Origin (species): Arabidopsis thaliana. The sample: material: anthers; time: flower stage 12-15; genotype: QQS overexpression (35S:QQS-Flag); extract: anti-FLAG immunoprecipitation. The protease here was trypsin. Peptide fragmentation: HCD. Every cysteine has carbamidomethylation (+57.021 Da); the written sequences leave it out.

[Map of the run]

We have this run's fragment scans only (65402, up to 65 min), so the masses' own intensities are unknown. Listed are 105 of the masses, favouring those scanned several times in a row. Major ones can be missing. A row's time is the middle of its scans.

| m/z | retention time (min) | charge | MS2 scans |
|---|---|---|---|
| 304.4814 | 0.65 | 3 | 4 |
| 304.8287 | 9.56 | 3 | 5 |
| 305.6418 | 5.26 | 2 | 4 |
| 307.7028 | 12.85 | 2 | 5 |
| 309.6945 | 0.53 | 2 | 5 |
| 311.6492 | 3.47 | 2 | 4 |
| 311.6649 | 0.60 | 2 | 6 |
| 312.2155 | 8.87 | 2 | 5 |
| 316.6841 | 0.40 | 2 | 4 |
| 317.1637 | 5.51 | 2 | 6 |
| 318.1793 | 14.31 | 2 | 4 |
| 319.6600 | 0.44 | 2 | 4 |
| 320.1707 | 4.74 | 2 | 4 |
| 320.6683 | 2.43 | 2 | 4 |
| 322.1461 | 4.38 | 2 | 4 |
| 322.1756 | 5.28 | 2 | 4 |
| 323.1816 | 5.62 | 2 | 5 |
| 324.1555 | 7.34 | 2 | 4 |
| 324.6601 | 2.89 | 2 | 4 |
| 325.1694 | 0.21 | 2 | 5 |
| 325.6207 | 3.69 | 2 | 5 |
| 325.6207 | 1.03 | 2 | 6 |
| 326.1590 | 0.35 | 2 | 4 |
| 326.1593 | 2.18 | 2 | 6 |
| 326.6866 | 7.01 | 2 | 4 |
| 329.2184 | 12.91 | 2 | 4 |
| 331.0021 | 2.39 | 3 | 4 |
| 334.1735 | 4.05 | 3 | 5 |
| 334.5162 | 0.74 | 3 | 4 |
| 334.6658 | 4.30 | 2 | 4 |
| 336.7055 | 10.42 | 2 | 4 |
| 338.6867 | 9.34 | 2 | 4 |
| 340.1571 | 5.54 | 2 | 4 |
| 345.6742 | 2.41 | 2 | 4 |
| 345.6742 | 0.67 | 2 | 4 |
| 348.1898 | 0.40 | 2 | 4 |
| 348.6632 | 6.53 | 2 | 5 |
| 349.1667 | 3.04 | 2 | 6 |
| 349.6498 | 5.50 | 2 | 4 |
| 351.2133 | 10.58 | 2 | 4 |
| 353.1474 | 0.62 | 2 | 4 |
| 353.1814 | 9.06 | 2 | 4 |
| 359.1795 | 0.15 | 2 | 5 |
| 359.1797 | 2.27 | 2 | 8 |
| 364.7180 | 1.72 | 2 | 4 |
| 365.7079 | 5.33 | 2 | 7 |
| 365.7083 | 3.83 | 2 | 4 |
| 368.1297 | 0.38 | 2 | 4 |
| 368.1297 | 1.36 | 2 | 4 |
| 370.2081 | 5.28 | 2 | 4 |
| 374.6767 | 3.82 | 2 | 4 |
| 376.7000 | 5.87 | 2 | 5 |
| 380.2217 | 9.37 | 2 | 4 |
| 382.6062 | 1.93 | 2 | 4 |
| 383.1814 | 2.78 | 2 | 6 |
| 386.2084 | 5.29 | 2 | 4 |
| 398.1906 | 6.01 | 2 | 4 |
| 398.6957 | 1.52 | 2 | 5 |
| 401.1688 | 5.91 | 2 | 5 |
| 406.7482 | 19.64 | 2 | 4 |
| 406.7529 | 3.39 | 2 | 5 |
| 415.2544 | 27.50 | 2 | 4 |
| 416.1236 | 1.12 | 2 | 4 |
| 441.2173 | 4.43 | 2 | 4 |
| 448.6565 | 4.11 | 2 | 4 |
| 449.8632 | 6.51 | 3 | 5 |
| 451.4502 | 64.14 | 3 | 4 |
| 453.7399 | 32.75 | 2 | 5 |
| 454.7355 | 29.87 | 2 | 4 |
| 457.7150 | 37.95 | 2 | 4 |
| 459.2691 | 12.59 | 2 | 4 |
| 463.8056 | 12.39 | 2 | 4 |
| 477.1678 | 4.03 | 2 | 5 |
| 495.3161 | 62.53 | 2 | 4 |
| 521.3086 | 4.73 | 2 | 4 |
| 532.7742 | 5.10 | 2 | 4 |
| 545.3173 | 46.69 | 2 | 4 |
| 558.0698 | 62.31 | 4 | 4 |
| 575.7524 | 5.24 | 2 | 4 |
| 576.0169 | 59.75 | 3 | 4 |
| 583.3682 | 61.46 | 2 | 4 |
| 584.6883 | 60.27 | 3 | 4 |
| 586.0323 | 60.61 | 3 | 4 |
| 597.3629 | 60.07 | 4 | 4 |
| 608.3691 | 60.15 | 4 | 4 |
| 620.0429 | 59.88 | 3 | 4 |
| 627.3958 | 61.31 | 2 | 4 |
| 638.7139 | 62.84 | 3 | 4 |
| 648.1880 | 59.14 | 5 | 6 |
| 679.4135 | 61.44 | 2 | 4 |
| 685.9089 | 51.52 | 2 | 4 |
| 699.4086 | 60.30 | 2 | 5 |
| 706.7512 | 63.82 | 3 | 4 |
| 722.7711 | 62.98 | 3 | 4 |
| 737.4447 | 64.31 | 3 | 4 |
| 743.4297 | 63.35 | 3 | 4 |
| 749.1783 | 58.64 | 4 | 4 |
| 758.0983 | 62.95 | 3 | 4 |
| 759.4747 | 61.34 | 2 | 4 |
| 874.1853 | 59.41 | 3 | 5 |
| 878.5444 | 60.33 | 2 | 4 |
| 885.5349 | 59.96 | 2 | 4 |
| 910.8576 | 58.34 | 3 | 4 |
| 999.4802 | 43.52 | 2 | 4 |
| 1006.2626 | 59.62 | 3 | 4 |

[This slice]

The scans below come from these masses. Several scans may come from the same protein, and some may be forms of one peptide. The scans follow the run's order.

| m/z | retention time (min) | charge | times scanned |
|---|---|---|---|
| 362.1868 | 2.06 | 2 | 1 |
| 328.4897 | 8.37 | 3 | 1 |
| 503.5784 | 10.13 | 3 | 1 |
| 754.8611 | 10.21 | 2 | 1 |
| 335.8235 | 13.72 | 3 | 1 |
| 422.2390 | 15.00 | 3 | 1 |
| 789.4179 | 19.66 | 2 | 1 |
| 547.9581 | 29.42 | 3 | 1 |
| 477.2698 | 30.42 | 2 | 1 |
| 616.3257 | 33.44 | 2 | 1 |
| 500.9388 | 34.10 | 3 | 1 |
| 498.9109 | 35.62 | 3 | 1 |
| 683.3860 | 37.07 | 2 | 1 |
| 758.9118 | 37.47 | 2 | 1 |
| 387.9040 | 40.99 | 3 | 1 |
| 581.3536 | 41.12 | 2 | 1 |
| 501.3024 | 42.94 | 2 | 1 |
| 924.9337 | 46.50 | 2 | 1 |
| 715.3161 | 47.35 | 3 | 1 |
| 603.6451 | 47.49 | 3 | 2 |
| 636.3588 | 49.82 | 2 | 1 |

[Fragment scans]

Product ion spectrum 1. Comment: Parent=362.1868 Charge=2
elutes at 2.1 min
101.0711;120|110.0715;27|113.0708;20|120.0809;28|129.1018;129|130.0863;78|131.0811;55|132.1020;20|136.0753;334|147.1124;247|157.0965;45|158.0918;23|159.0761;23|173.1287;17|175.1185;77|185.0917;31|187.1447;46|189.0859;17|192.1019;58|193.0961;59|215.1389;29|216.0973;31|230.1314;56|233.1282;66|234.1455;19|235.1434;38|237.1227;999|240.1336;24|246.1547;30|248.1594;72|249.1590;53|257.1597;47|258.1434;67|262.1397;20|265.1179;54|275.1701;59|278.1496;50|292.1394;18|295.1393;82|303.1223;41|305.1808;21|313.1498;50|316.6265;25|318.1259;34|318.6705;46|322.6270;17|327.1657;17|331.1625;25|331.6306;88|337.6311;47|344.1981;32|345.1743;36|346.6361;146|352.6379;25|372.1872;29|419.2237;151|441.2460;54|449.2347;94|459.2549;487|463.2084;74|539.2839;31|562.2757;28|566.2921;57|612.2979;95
Rank 1: SPYAASK - high, 90%
Source protein: GDP-mannose 4,6 dehydratase 2 (MUR1, P93031) (or a close relative)
Peak labels:
m/z 129.1018: y1-H2O
m/z 130.0863: y1-NH3
m/z 136.0753: imm Y
m/z 147.1124: y1
m/z 157.0965: a2
m/z 185.0917: b2
m/z 234.1455: y2
m/z 305.1808: y3
m/z 318.6705: y6²⁺
m/z 539.2839: y5

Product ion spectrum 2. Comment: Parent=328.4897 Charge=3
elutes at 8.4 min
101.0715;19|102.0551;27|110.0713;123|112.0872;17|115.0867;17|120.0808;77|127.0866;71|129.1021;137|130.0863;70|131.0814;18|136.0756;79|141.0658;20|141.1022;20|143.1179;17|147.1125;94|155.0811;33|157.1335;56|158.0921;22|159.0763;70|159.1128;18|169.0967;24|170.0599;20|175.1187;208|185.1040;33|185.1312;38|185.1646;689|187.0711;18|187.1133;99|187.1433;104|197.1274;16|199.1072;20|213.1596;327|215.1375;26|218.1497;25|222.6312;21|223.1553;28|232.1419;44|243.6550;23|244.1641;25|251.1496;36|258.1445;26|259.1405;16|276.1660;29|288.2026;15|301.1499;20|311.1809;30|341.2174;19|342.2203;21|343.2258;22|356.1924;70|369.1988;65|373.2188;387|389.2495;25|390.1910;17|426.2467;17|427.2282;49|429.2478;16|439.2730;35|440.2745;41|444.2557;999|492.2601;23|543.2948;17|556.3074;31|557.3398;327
Rank 1: DAEDAIHGR - high, 90%
Source protein: Serine/arginine-rich-splicing factor SR34 (SR34, O22315)
Peak labels:
m/z 102.0551: imm E
m/z 110.0713: imm H
m/z 112.0872: imm R-NH3
m/z 158.0921: y1-NH3
m/z 159.0763: a2
m/z 175.1187: y1
m/z 185.1040: y3²⁺
m/z 187.0711: b2
m/z 232.1419: y2
m/z 369.1988: y3
m/z 390.1910: y7-H2O²⁺

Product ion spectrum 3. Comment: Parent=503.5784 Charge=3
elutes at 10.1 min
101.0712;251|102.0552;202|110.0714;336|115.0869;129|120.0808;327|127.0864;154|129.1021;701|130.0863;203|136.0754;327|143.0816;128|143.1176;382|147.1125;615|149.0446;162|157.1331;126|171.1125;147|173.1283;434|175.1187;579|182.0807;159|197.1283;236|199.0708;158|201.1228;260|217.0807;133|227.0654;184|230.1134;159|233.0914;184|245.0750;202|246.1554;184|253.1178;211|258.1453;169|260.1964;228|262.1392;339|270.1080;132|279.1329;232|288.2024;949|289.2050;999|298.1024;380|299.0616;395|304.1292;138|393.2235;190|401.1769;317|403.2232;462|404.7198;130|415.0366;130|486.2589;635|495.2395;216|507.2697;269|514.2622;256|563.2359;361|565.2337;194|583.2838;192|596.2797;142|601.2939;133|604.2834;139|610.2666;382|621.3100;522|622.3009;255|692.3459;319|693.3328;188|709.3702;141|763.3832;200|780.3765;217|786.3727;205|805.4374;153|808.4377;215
Rank 1: RDEISQGIDSSSSK - very high, 99%
Source protein: Alkane hydroxylase MAH1-like (At4g39480, A0A654FXF2)
Peak labels:
m/z 101.0712: imm Q
m/z 102.0552: imm E
m/z 129.1021: y1-H2O
m/z 130.0863: y1-NH3
m/z 147.1125: y1
m/z 401.1769: b3
m/z 495.2395: y5
m/z 514.2622: b4
m/z 583.2838: b5-H2O
m/z 601.2939: b5
m/z 610.2666: y6
m/z 780.3765: y8
m/z 786.3727: b7
Apparently also in the isolation window: EDAANNFAR, 2+, precursor 504.23. Ions: y1 175.1187, b2 245.0750, y2 246.1554, y3 393.2235, y4 507.2697, y5 621.3100, y6 692.3459, y7 763.3832

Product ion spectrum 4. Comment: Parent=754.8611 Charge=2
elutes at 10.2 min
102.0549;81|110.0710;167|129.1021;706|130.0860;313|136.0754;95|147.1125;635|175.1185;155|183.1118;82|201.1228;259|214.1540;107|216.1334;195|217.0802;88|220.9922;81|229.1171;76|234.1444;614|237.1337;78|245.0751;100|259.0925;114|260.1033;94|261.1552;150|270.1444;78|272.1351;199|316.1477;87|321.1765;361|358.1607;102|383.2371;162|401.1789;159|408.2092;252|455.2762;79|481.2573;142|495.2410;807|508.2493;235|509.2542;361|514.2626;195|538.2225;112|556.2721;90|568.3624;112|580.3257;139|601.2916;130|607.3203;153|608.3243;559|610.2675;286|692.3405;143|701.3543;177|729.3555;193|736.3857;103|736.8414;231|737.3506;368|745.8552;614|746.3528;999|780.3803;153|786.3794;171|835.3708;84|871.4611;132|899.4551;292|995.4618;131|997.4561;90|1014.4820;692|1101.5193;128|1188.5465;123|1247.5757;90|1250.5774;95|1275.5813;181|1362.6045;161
The same neutral mass as scan 3, in a different charge state and at about the same time. The peaks in common include that scan's b3, b4, b5, b7, y1, y5, y6 and y8.
Rank 1: RDEISQGIDSSSSK - very high, 99%
Source protein: Alkane hydroxylase MAH1-like (At4g39480, A0A654FXF2)
Peak labels:
m/z 102.0549: imm E
m/z 129.1021: y1-H2O
m/z 130.0860: y1-NH3
m/z 147.1125: y1
m/z 183.1118: int IS-H2O
m/z 201.1228: int IS
m/z 216.1334: y2-H2O
m/z 217.0802: int DE-CO
m/z 229.1171: int ID
m/z 234.1444: y2
m/z 245.0751: int DE
m/z 272.1351: b2
m/z 316.1477: int IDS
m/z 321.1765: y3
m/z 358.1607: int DEI
m/z 401.1789: b3
m/z 408.2092: y4
m/z 495.2410: y5
m/z 514.2626: b4
m/z 601.2916: b5
m/z 610.2675: y6
m/z 701.3543: a6
m/z 729.3555: b6
m/z 745.8552: prec-H2O²⁺
m/z 746.3528: prec-NH3²⁺
m/z 780.3803: y8
m/z 786.3794: b7
m/z 871.4611: a8
m/z 899.4551: b8
m/z 995.4618: y10
m/z 997.4561: b9-NH3
m/z 1014.4820: b9
m/z 1101.5193: b10
m/z 1188.5465: b11
m/z 1275.5813: b12
m/z 1362.6045: b13

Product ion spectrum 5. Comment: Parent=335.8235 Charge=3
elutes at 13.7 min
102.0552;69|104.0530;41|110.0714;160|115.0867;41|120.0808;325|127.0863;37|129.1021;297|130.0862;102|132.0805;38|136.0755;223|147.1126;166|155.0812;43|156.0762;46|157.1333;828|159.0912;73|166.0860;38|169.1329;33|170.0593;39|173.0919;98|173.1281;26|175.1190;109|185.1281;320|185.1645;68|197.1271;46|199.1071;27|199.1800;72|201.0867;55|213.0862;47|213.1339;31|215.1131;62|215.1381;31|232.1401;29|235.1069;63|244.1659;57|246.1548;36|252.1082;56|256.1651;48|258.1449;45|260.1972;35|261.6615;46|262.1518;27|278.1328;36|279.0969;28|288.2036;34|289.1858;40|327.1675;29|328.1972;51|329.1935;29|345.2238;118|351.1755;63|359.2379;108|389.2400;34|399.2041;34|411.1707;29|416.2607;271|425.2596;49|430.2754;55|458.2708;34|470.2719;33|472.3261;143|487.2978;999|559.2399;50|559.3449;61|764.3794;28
Rank 1: ALDFCHSR - very high, 99%
Source protein: Casein kinase II subunit alpha-4, chloroplastic (CKA4, O64816)
Peak labels:
m/z 110.0714: imm H
m/z 120.0808: imm F
m/z 157.1333: a2
m/z 175.1190: y1
m/z 185.1281: b2
m/z 262.1518: y2
m/z 411.1707: y6²⁺
m/z 559.2399: y4

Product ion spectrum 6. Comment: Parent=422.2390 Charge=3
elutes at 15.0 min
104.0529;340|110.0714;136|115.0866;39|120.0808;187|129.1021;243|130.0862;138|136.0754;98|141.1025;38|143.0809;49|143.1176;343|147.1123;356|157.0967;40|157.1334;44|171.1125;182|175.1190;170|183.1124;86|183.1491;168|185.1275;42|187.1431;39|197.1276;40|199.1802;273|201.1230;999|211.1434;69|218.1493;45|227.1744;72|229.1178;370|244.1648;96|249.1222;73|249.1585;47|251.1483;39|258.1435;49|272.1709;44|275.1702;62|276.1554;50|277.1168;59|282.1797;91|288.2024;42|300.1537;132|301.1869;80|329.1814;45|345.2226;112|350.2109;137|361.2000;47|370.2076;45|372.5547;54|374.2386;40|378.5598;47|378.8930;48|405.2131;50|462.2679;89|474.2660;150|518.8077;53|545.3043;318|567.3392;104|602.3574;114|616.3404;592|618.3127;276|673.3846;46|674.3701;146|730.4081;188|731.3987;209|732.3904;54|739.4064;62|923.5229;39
Rank 1: MPIAIHTEKPK - very high, 99%
Source protein: Uncharacterized protein (At4g33110, A0A654FV30)
Peak labels:
m/z 104.0529: imm M
m/z 110.0714: imm H
m/z 129.1021: y1-H2O
m/z 130.0862: y1-NH3
m/z 147.1123: y1
m/z 244.1648: y2
m/z 361.2000: y6-H2O²⁺
m/z 370.2076: y6²⁺
m/z 378.5598: y10³⁺
m/z 378.8930: y10³⁺ iso1
m/z 462.2679: y8²⁺
m/z 518.8077: y9²⁺
m/z 567.3392: y10²⁺
m/z 739.4064: y6
m/z 923.5229: y8

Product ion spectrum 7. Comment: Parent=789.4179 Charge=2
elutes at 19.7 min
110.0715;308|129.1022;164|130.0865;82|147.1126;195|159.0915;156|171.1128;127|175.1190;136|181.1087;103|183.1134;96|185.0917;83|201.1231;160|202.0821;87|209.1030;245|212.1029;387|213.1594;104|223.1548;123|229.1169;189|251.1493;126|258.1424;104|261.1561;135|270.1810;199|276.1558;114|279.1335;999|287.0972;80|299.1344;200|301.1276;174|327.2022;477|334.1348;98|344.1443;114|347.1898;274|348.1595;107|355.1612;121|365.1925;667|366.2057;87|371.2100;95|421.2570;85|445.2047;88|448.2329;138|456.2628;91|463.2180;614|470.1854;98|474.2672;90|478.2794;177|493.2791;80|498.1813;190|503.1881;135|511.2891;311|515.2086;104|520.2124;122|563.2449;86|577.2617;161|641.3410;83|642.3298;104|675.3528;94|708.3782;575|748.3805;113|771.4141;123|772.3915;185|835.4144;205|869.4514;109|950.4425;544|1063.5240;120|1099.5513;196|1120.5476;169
Rank 1: INHIYIDPHNVNK isolated at M+1 - very high, 99%
Source protein: GDP-mannose 4,6 dehydratase 2 (MUR1, P93031)
Peak labels:
m/z 110.0715: imm H
m/z 129.1022: y1-H2O
m/z 130.0865: y1-NH3
m/z 147.1126: y1
m/z 261.1561: y2
m/z 365.1925: b3
m/z 448.2329: int PHNV
m/z 474.2672: y4
m/z 478.2794: b4
m/z 641.3410: b5
m/z 675.3528: y11²⁺
m/z 708.3782: y6
m/z 869.4514: b7
m/z 1099.5513: y9

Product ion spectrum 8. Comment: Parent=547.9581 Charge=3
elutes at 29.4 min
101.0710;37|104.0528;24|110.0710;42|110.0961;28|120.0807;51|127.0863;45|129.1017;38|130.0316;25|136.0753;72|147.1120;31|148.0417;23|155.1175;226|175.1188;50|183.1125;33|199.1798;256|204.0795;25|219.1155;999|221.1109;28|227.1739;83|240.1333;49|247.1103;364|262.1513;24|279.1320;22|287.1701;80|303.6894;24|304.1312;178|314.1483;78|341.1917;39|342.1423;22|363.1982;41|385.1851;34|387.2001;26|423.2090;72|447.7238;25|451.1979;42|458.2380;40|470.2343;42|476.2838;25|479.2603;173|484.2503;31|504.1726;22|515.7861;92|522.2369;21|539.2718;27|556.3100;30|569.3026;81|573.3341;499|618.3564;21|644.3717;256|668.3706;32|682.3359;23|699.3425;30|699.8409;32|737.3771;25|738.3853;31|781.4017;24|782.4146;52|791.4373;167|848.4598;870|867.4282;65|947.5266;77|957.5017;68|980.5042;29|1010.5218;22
Rank 1: IIQNYDINVVEGHK - high, 90%
Source protein: Alkane hydroxylase MAH1-like (At4g39480, A0A654FXF2)
Peak labels:
m/z 101.0710: imm Q
m/z 110.0710: imm H
m/z 129.1017: y1-H2O
m/z 136.0753: imm Y
m/z 147.1120: y1
m/z 199.1798: a2
m/z 227.1739: b2
m/z 341.1917: y3
m/z 470.2343: y4
m/z 569.3026: y5
m/z 668.3706: y6
m/z 699.3425: y12-H2O²⁺
m/z 699.8409: y12-H2O²⁺ iso1
m/z 782.4146: y7
m/z 1010.5218: y9

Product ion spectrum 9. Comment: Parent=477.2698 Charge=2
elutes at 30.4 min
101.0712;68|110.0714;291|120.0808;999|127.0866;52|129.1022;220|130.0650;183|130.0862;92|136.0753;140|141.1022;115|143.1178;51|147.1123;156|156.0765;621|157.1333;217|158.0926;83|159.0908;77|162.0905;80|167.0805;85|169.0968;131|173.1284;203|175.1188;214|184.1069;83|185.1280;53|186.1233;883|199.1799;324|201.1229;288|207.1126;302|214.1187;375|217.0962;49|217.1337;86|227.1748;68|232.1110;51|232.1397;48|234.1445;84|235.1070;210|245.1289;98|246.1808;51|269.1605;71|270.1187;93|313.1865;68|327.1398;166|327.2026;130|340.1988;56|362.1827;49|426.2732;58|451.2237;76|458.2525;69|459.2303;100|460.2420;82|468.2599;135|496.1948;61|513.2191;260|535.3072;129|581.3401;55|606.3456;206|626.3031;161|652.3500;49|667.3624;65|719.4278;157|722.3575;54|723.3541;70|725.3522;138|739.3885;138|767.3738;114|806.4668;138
Rank 1: FSLATSLSK - very high, 99%
Source protein: Alkane hydroxylase MAH1-like (At4g39480, A0A654FXF2)
Peak labels:
m/z 120.0808: imm F
m/z 129.1022: y1-H2O
m/z 130.0862: y1-NH3
m/z 147.1123: y1
m/z 207.1126: a2
m/z 217.0962: b2-H2O
m/z 234.1445: y2
m/z 235.1070: b2
m/z 468.2599: prec-H2O²⁺
m/z 535.3072: y5
m/z 606.3456: y6
m/z 719.4278: y7
m/z 806.4668: y8

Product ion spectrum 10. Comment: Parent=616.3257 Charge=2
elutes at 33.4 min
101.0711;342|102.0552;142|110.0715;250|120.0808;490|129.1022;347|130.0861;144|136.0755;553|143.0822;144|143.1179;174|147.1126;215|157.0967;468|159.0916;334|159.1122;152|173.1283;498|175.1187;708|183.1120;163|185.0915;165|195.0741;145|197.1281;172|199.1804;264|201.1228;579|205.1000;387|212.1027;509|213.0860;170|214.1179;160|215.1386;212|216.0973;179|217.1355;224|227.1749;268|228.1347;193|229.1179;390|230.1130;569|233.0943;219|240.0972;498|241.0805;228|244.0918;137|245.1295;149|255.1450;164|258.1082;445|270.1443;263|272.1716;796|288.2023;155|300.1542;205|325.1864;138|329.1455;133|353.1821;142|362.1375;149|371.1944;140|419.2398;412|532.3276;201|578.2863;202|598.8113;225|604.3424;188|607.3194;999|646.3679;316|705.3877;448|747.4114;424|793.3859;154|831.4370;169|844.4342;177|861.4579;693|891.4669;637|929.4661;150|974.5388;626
Rank 1: QEINTNLFPR - very high, 99%
Source protein: Alkane hydroxylase MAH1-like (At4g39480, A0A654FXF2)
Peak labels:
m/z 101.0711: a1
m/z 102.0552: imm E
m/z 120.0808: imm F
m/z 175.1187: y1
m/z 216.0973: int NT
m/z 217.1355: int FP-CO
m/z 228.1347: int IN
m/z 230.1130: a2
m/z 240.0972: b2-H2O
m/z 241.0805: b2-NH3
m/z 245.1295: int FP
m/z 255.1450: y2-NH3
m/z 258.1082: b2
m/z 272.1716: y2
m/z 353.1821: b3-H2O
m/z 371.1944: b3
m/z 419.2398: y3
m/z 532.3276: y4
m/z 607.3194: prec-H2O²⁺
m/z 646.3679: y5
m/z 747.4114: y6
m/z 844.4342: y7-NH3
m/z 861.4579: y7
m/z 974.5388: y8

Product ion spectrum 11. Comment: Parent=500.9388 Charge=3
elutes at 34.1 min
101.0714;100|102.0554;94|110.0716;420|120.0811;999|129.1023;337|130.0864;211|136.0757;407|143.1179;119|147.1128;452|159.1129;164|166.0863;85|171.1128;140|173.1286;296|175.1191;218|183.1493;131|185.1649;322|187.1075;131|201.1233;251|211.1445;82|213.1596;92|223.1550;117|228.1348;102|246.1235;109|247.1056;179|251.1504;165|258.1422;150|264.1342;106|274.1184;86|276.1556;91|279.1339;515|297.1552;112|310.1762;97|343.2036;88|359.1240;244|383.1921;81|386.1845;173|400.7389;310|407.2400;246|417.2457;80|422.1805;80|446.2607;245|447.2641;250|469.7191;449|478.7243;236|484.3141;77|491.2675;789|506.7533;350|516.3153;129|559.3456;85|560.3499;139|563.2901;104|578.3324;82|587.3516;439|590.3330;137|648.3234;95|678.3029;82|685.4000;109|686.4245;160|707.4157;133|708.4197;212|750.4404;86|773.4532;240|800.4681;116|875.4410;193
Rank 1: LVYLHGAVCEALR - very high, 98%
Source protein: Alkane hydroxylase MAH1-like (At4g39480, A0A654FXF2)
Peak labels:
m/z 102.0554: imm E
m/z 110.0716: imm H
m/z 136.0757: imm Y
m/z 175.1191: y1
m/z 185.1649: a2
m/z 213.1596: b2
m/z 506.7533: y9²⁺
m/z 563.2901: y10²⁺
m/z 875.4410: y8

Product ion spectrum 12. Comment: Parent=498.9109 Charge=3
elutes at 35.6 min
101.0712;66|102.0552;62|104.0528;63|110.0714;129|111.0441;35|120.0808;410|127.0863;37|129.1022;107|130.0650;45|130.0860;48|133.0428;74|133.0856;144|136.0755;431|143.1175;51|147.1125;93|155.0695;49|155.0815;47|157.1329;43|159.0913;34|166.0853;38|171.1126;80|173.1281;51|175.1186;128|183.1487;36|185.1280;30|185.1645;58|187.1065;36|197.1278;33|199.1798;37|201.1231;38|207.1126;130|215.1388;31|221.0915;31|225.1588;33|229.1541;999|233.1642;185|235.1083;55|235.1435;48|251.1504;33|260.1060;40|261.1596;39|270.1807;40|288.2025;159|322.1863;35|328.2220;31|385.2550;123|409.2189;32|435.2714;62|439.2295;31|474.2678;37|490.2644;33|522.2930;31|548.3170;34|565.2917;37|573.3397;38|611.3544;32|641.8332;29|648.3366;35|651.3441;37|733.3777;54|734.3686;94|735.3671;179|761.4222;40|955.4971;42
Rank 1: EAMAHPYFYPIR - high, 90%
Source protein: Casein kinase II subunit alpha-4, chloroplastic (CKA4, O64816)
Peak labels:
m/z 102.0552: a1
m/z 104.0528: imm M
m/z 110.0714: imm H
m/z 120.0808: imm F
m/z 136.0755: imm Y
m/z 175.1186: y1
m/z 288.2025: y2
m/z 385.2550: y3
m/z 548.3170: y4
m/z 955.4971: y7

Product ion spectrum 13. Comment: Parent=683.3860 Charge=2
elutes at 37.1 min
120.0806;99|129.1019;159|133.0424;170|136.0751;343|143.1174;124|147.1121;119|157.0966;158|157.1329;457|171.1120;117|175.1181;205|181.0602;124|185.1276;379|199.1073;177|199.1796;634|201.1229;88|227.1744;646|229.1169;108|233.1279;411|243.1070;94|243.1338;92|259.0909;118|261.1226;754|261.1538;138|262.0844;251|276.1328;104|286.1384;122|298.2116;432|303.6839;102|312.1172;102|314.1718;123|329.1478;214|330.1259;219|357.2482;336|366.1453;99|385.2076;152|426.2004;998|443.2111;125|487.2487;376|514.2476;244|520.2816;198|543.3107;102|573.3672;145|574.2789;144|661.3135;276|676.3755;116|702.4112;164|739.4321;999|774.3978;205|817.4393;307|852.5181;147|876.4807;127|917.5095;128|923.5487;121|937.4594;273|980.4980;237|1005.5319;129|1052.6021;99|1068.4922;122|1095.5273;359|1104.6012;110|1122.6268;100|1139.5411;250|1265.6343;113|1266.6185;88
Rank 1: ALEEAIPVGEPLK - very high, 99%
Source protein: Heterodimeric geranylgeranyl pyrophosphate synthase large subunit 2 (GGPPS2, O04046)
Peak labels:
m/z 129.1019: y1-H2O
m/z 147.1121: y1
m/z 157.1329: a2
m/z 185.1276: b2
m/z 286.1384: int VGE
m/z 312.1172: int EEA-H2O
m/z 314.1718: b3
m/z 330.1259: int EEA
m/z 357.2482: y3
m/z 443.2111: b4
m/z 514.2476: b5
m/z 543.3107: y5
m/z 739.4321: y7
m/z 852.5181: y8
m/z 923.5487: y9
m/z 1052.6021: y10
Apparently also in the isolation window: LLAMYLSSPENK, 2+, precursor 683.36. Ions: b2 227.1744, y2 261.1538, b3 298.2116, y4 487.2487, y5 574.2789, y6 661.3135, y7 774.3978, y8 937.4594, y9 1068.4922, y10 1139.5411

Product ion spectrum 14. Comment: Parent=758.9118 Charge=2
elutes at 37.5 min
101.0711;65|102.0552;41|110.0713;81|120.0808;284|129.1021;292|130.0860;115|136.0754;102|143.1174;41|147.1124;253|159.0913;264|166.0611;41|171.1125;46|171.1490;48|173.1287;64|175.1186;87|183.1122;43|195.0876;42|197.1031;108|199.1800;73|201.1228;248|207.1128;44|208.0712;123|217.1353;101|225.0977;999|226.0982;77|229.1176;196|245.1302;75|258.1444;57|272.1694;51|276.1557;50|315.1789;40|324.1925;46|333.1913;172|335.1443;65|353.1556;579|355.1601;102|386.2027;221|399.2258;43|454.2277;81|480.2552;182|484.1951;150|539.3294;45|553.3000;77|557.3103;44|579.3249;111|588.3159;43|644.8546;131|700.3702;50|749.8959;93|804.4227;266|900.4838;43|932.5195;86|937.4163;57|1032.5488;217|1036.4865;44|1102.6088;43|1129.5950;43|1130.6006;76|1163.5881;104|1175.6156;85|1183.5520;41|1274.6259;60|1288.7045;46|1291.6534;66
Rank 1: EVLGWKPQVGFEK - very high, 99%
Source protein: GDP-mannose 4,6 dehydratase 2 (MUR1, P93031)
Peak labels:
m/z 101.0711: imm Q
m/z 102.0552: a1
m/z 120.0808: imm F
m/z 129.1021: y1-H2O
m/z 130.0860: y1-NH3
m/z 147.1124: y1
m/z 159.0913: imm W
m/z 201.1228: a2
m/z 229.1176: b2
m/z 258.1444: y2-H2O
m/z 276.1557: y2
m/z 324.1925: b3-H2O
m/z 399.2258: b4
m/z 588.3159: y10²⁺
m/z 644.8546: y11²⁺
m/z 749.8959: prec-H2O²⁺
m/z 804.4227: y7
m/z 932.5195: y8
m/z 1175.6156: y10
m/z 1288.7045: y11

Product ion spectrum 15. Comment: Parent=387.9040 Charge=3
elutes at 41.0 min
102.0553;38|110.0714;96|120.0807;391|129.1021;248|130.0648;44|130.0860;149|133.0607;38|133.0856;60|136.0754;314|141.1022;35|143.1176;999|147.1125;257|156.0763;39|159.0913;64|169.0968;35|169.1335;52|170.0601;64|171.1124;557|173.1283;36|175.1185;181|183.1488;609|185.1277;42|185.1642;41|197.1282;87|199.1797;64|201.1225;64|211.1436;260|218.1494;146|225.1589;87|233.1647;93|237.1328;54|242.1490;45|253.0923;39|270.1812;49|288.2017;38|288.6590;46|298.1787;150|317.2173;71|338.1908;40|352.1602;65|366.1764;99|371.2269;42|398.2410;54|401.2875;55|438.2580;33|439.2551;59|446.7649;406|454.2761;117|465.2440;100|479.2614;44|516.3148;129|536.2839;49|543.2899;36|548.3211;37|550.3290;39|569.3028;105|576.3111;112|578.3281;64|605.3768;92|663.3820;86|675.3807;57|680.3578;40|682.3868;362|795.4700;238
Rank 1: GLVPLLDHVAK - very high, 99%
Source protein: Alkane hydroxylase MAH1-like (At4g39480, A0A654FXF2)
Peak labels:
m/z 110.0714: imm H
m/z 129.1021: y1-H2O
m/z 130.0860: y1-NH3
m/z 143.1176: a2
m/z 147.1125: y1
m/z 169.1335: int VP-CO
m/z 171.1124: b2
m/z 183.1488: int PL-CO
m/z 197.1282: int VP
m/z 201.1225: y2-NH3
m/z 211.1436: int PL
m/z 218.1494: y2
m/z 237.1328: int HV
m/z 253.0923: int DH
m/z 270.1812: b3
m/z 298.1787: y8³⁺
m/z 317.2173: y3
m/z 352.1602: int DHV
m/z 366.1764: int LDH
m/z 398.2410: y7²⁺
m/z 439.2551: int PLLD
m/z 446.7649: y8²⁺
m/z 454.2761: y4
m/z 465.2440: int LDHV
m/z 479.2614: int LLDH
m/z 569.3028: y5
m/z 576.3111: int PLLDH
m/z 675.3807: int PLLDHV
m/z 682.3868: y6
m/z 795.4700: y7

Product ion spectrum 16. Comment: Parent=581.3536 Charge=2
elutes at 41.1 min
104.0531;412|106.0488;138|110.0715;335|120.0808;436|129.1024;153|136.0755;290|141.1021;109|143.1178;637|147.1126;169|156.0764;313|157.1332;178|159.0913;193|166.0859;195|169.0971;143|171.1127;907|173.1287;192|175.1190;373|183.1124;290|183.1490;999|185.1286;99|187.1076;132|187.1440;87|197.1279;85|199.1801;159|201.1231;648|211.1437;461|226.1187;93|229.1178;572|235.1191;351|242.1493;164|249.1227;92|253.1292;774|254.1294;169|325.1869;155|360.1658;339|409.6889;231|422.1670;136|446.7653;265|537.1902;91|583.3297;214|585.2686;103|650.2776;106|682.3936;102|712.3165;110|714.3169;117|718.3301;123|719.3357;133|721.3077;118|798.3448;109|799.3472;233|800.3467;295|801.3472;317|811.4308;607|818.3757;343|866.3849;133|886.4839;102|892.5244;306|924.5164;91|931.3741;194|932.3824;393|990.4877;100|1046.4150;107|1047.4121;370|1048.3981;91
Same neutral mass as scan 15, at another charge and at about the same time. Shared peaks include scan 15's b2, y1, y6 and y8²⁺.
Rank 1: GLVPLLDHVAK - high, 90%
Source protein: Alkane hydroxylase MAH1-like (At4g39480, A0A654FXF2)
Peak labels:
m/z 110.0715: imm H
m/z 129.1024: y1-H2O
m/z 143.1178: a2
m/z 147.1126: y1
m/z 171.1127: b2
m/z 201.1231: y2-NH3
m/z 446.7653: y8²⁺
m/z 682.3936: y6
m/z 892.5244: y8

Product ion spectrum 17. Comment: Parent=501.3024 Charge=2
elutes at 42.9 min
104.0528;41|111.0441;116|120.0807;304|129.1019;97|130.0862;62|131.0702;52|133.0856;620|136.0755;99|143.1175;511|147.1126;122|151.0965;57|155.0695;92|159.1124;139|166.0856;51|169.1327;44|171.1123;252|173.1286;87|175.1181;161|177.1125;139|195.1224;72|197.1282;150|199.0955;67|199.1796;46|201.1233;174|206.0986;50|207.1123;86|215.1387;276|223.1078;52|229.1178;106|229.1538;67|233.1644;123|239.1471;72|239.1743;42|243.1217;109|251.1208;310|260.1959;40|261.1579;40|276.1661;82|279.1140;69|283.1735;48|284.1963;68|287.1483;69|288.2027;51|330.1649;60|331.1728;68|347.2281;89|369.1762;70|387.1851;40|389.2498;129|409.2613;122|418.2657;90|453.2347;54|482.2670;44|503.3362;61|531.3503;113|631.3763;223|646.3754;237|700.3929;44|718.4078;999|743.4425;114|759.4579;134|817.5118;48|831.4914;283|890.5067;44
Rank 1: GLISEIITR - very high, 99%
Source protein: Nucleoside diphosphate kinase IV, chloroplastic/mitochondrial (NDK4, Q8LAH8)
Peak labels:
m/z 143.1175: a2
m/z 171.1123: b2
m/z 175.1181: y1
m/z 276.1661: y2
m/z 284.1963: b3
m/z 330.1649: int ISE
m/z 389.2498: y3
m/z 631.3763: y5
m/z 700.3929: y6-H2O
m/z 718.4078: y6
m/z 831.4914: y7

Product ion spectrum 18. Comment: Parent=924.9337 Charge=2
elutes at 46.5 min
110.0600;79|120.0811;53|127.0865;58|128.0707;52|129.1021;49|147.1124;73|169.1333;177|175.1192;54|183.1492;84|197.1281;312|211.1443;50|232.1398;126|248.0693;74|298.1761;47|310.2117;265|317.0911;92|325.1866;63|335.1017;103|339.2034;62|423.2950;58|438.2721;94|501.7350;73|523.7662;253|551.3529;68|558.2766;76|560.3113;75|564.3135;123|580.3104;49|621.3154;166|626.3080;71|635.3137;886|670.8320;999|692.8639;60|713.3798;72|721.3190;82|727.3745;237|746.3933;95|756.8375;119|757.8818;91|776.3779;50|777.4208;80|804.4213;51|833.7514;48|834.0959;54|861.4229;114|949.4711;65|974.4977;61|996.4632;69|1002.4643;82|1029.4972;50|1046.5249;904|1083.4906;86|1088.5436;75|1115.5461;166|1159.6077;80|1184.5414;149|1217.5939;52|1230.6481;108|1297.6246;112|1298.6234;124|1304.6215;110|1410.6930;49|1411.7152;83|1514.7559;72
Rank 1: CSSPLSENIDWTNIGR - high, 90%
Source protein: Alpha/beta hydrolase domain-containing protein VTE7 (VTE7, Q84JL7)
Peak labels:
m/z 175.1192: y1
m/z 232.1398: y2
m/z 248.0693: b2
m/z 317.0911: b3-H2O
m/z 335.1017: b3
m/z 560.3113: y5
m/z 746.3933: y6
m/z 757.8818: y13²⁺
m/z 861.4229: y7
m/z 974.4977: y8
m/z 1088.5436: y9
m/z 1217.5939: y10
m/z 1304.6215: y11
m/z 1514.7559: y13

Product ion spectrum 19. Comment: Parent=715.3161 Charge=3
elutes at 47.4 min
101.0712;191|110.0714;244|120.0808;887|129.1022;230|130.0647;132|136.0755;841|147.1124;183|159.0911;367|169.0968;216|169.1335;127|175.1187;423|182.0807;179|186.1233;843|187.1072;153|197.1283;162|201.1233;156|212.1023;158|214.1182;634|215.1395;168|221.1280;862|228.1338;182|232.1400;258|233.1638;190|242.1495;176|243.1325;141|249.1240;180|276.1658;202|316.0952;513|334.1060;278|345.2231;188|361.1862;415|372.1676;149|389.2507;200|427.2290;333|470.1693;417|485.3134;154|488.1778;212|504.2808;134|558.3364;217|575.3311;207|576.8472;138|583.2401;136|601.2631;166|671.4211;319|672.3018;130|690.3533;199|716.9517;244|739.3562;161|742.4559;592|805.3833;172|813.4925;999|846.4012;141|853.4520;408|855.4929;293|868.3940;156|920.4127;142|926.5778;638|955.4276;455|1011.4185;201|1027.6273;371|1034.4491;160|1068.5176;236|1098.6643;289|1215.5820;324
Rank 1: TFAYHFEDVNDDDWITR - very high, 99%
Source protein: Uncharacterized protein (At4g33110, A0A654FV30)
Peak labels:
m/z 110.0714: imm H
m/z 120.0808: imm F
m/z 136.0755: imm Y
m/z 159.0911: imm W
m/z 175.1187: y1
m/z 186.1233: y3-H2O²⁺
m/z 221.1280: a2
m/z 249.1240: b2
m/z 276.1658: y2
m/z 372.1676: int AYH
m/z 389.2507: y3
m/z 575.3311: y4
m/z 690.3533: y5
m/z 805.3833: y6
m/z 920.4127: y7
m/z 1011.4185: b8
m/z 1034.4491: y8

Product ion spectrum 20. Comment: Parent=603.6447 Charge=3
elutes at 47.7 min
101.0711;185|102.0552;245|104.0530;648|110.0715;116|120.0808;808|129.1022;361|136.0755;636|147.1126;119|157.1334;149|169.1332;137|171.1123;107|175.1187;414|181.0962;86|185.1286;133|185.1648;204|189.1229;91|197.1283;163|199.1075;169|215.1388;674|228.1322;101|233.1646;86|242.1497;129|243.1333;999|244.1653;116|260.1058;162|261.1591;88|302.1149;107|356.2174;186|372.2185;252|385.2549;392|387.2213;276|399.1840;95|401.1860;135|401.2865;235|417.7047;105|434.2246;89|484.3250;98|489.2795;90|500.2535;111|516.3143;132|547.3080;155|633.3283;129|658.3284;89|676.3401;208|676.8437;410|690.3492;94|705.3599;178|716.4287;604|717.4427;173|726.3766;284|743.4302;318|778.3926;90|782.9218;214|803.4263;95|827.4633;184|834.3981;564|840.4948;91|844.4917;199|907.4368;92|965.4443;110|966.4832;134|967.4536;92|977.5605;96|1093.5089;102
Rank 1: SGYKPTAEMQLSDLLR - high, 90%
Source protein: Uncharacterized protein (At4g33110, A0A654FV30)
Peak labels:
m/z 101.0711: imm Q
m/z 102.0552: imm E
m/z 104.0530: imm M
m/z 136.0755: imm Y
m/z 175.1187: y1
m/z 401.2865: y3
m/z 417.7047: b8²⁺
m/z 516.3143: y4
m/z 705.3599: b7
m/z 716.4287: y6
m/z 827.4633: y7-NH3
m/z 834.3981: b8
m/z 844.4917: y7
m/z 965.4443: b9
m/z 1093.5089: b10
Apparently also in the isolation window: IELVGAMDHENLVPLR, 3+, precursor 602.66. Ions: b2 243.1333, b3 356.2174, y3 385.2549, y4 484.3250, y7 840.4948, y8 977.5605

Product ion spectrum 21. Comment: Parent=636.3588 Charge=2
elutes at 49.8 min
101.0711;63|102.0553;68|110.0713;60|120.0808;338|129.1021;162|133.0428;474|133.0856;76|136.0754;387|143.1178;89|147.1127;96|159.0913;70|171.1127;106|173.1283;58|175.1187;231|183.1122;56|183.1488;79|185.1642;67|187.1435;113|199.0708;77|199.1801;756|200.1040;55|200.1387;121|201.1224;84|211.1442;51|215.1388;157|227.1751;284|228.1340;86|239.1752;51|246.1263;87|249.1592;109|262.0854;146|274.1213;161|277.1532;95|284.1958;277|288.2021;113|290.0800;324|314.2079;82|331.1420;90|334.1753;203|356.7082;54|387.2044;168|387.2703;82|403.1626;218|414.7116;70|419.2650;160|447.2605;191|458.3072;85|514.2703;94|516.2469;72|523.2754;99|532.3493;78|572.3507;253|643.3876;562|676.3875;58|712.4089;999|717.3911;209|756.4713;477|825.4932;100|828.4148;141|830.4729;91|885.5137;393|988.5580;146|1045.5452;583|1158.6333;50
Rank 1: LLCELANAVLR - very high, 99%
Source protein: Alpha/beta hydrolase domain-containing protein VTE7 (VTE7, Q84JL7)
Peak labels:
m/z 102.0553: imm E
m/z 133.0428: imm C(cam)
m/z 175.1187: y1
m/z 199.1801: a2
m/z 227.1751: b2
m/z 284.1958: int AVL
m/z 288.2021: y2
m/z 387.2044: b3
m/z 387.2703: y3
m/z 403.1626: int LCE
m/z 458.3072: y4
m/z 514.2703: y9-H2O²⁺
m/z 516.2469: b4
m/z 523.2754: y9²⁺
m/z 572.3507: y5
m/z 643.3876: y6
m/z 756.4713: y7
m/z 885.5137: y8
m/z 1045.5452: y9
m/z 1158.6333: y10

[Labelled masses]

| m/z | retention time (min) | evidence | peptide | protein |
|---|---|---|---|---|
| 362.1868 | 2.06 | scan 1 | SPYAASK | MUR1 (or a close relative) |
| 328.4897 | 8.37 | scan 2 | DAEDAIHGR | SR34 |
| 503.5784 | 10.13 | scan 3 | RDEISQGIDSSSSK | Alkane hydroxylase MAH1-like (A0A654FXF2) |
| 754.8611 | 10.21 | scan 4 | RDEISQGIDSSSSK | Alkane hydroxylase MAH1-like (A0A654FXF2) |
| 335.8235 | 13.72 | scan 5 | ALDFCHSR | CKA4 |
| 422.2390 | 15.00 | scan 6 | MPIAIHTEKPK | Uncharacterized protein (A0A654FV30) |
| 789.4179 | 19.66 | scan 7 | INHIYIDPHNVNK isolated at M+1 | MUR1 |
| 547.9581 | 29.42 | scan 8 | IIQNYDINVVEGHK | Alkane hydroxylase MAH1-like (A0A654FXF2) |
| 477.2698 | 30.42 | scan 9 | FSLATSLSK | Alkane hydroxylase MAH1-like (A0A654FXF2) |
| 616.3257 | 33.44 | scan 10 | QEINTNLFPR | Alkane hydroxylase MAH1-like (A0A654FXF2) |
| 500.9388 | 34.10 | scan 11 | LVYLHGAVCEALR | Alkane hydroxylase MAH1-like (A0A654FXF2) |
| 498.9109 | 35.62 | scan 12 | EAMAHPYFYPIR | CKA4 |
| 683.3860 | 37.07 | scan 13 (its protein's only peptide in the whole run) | ALEEAIPVGEPLK | GGPPS2 (rests on one peptide) |
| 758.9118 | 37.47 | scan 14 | EVLGWKPQVGFEK | MUR1 |
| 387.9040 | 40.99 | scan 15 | GLVPLLDHVAK | Alkane hydroxylase MAH1-like (A0A654FXF2) |
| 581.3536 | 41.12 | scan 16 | GLVPLLDHVAK | Alkane hydroxylase MAH1-like (A0A654FXF2) |
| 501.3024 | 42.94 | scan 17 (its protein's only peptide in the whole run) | GLISEIITR | NDK4 (rests on one peptide) |
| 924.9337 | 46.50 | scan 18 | CSSPLSENIDWTNIGR | VTE7 |
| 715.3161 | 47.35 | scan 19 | TFAYHFEDVNDDDWITR | Uncharacterized protein (A0A654FV30) |
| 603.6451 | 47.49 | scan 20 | SGYKPTAEMQLSDLLR | Uncharacterized protein (A0A654FV30) |
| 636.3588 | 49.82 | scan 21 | LLCELANAVLR | VTE7 |

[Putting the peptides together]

- Scans 1, 7 and 14: 3 peptides of GDP-mannose 4,6 dehydratase 2 (MUR1, P93031). These scans cover residues 70-82, 183-189 and 330-342 of its 373 residues. 1 of the peptides could also come from a close relative.
- Scans 3, 4, 8, 9, 10, 11, 15 and 16: 6 peptides of Alkane hydroxylase MAH1-like (At4g39480, A0A654FXF2). These scans cover residues 143-151, 155-165, 260-273, 336-345, 368-380 and 478-491 of its 516 residues.
- Scans 5 and 12: 2 peptides of Casein kinase II subunit alpha-4, chloroplastic (CKA4, O64816). These scans cover residues 236-243 and 410-421 of its 432 residues.
- Scans 6, 19 and 20: 3 peptides of Uncharacterized protein (At4g33110, A0A654FV30). These scans cover residues 44-59, 67-77 and 238-254 of its 355 residues.
- Scans 18 and 21: 2 peptides of Alpha/beta hydrolase domain-containing protein VTE7 (VTE7, Q84JL7). These scans cover residues 222-237 and 290-300 of its 330 residues.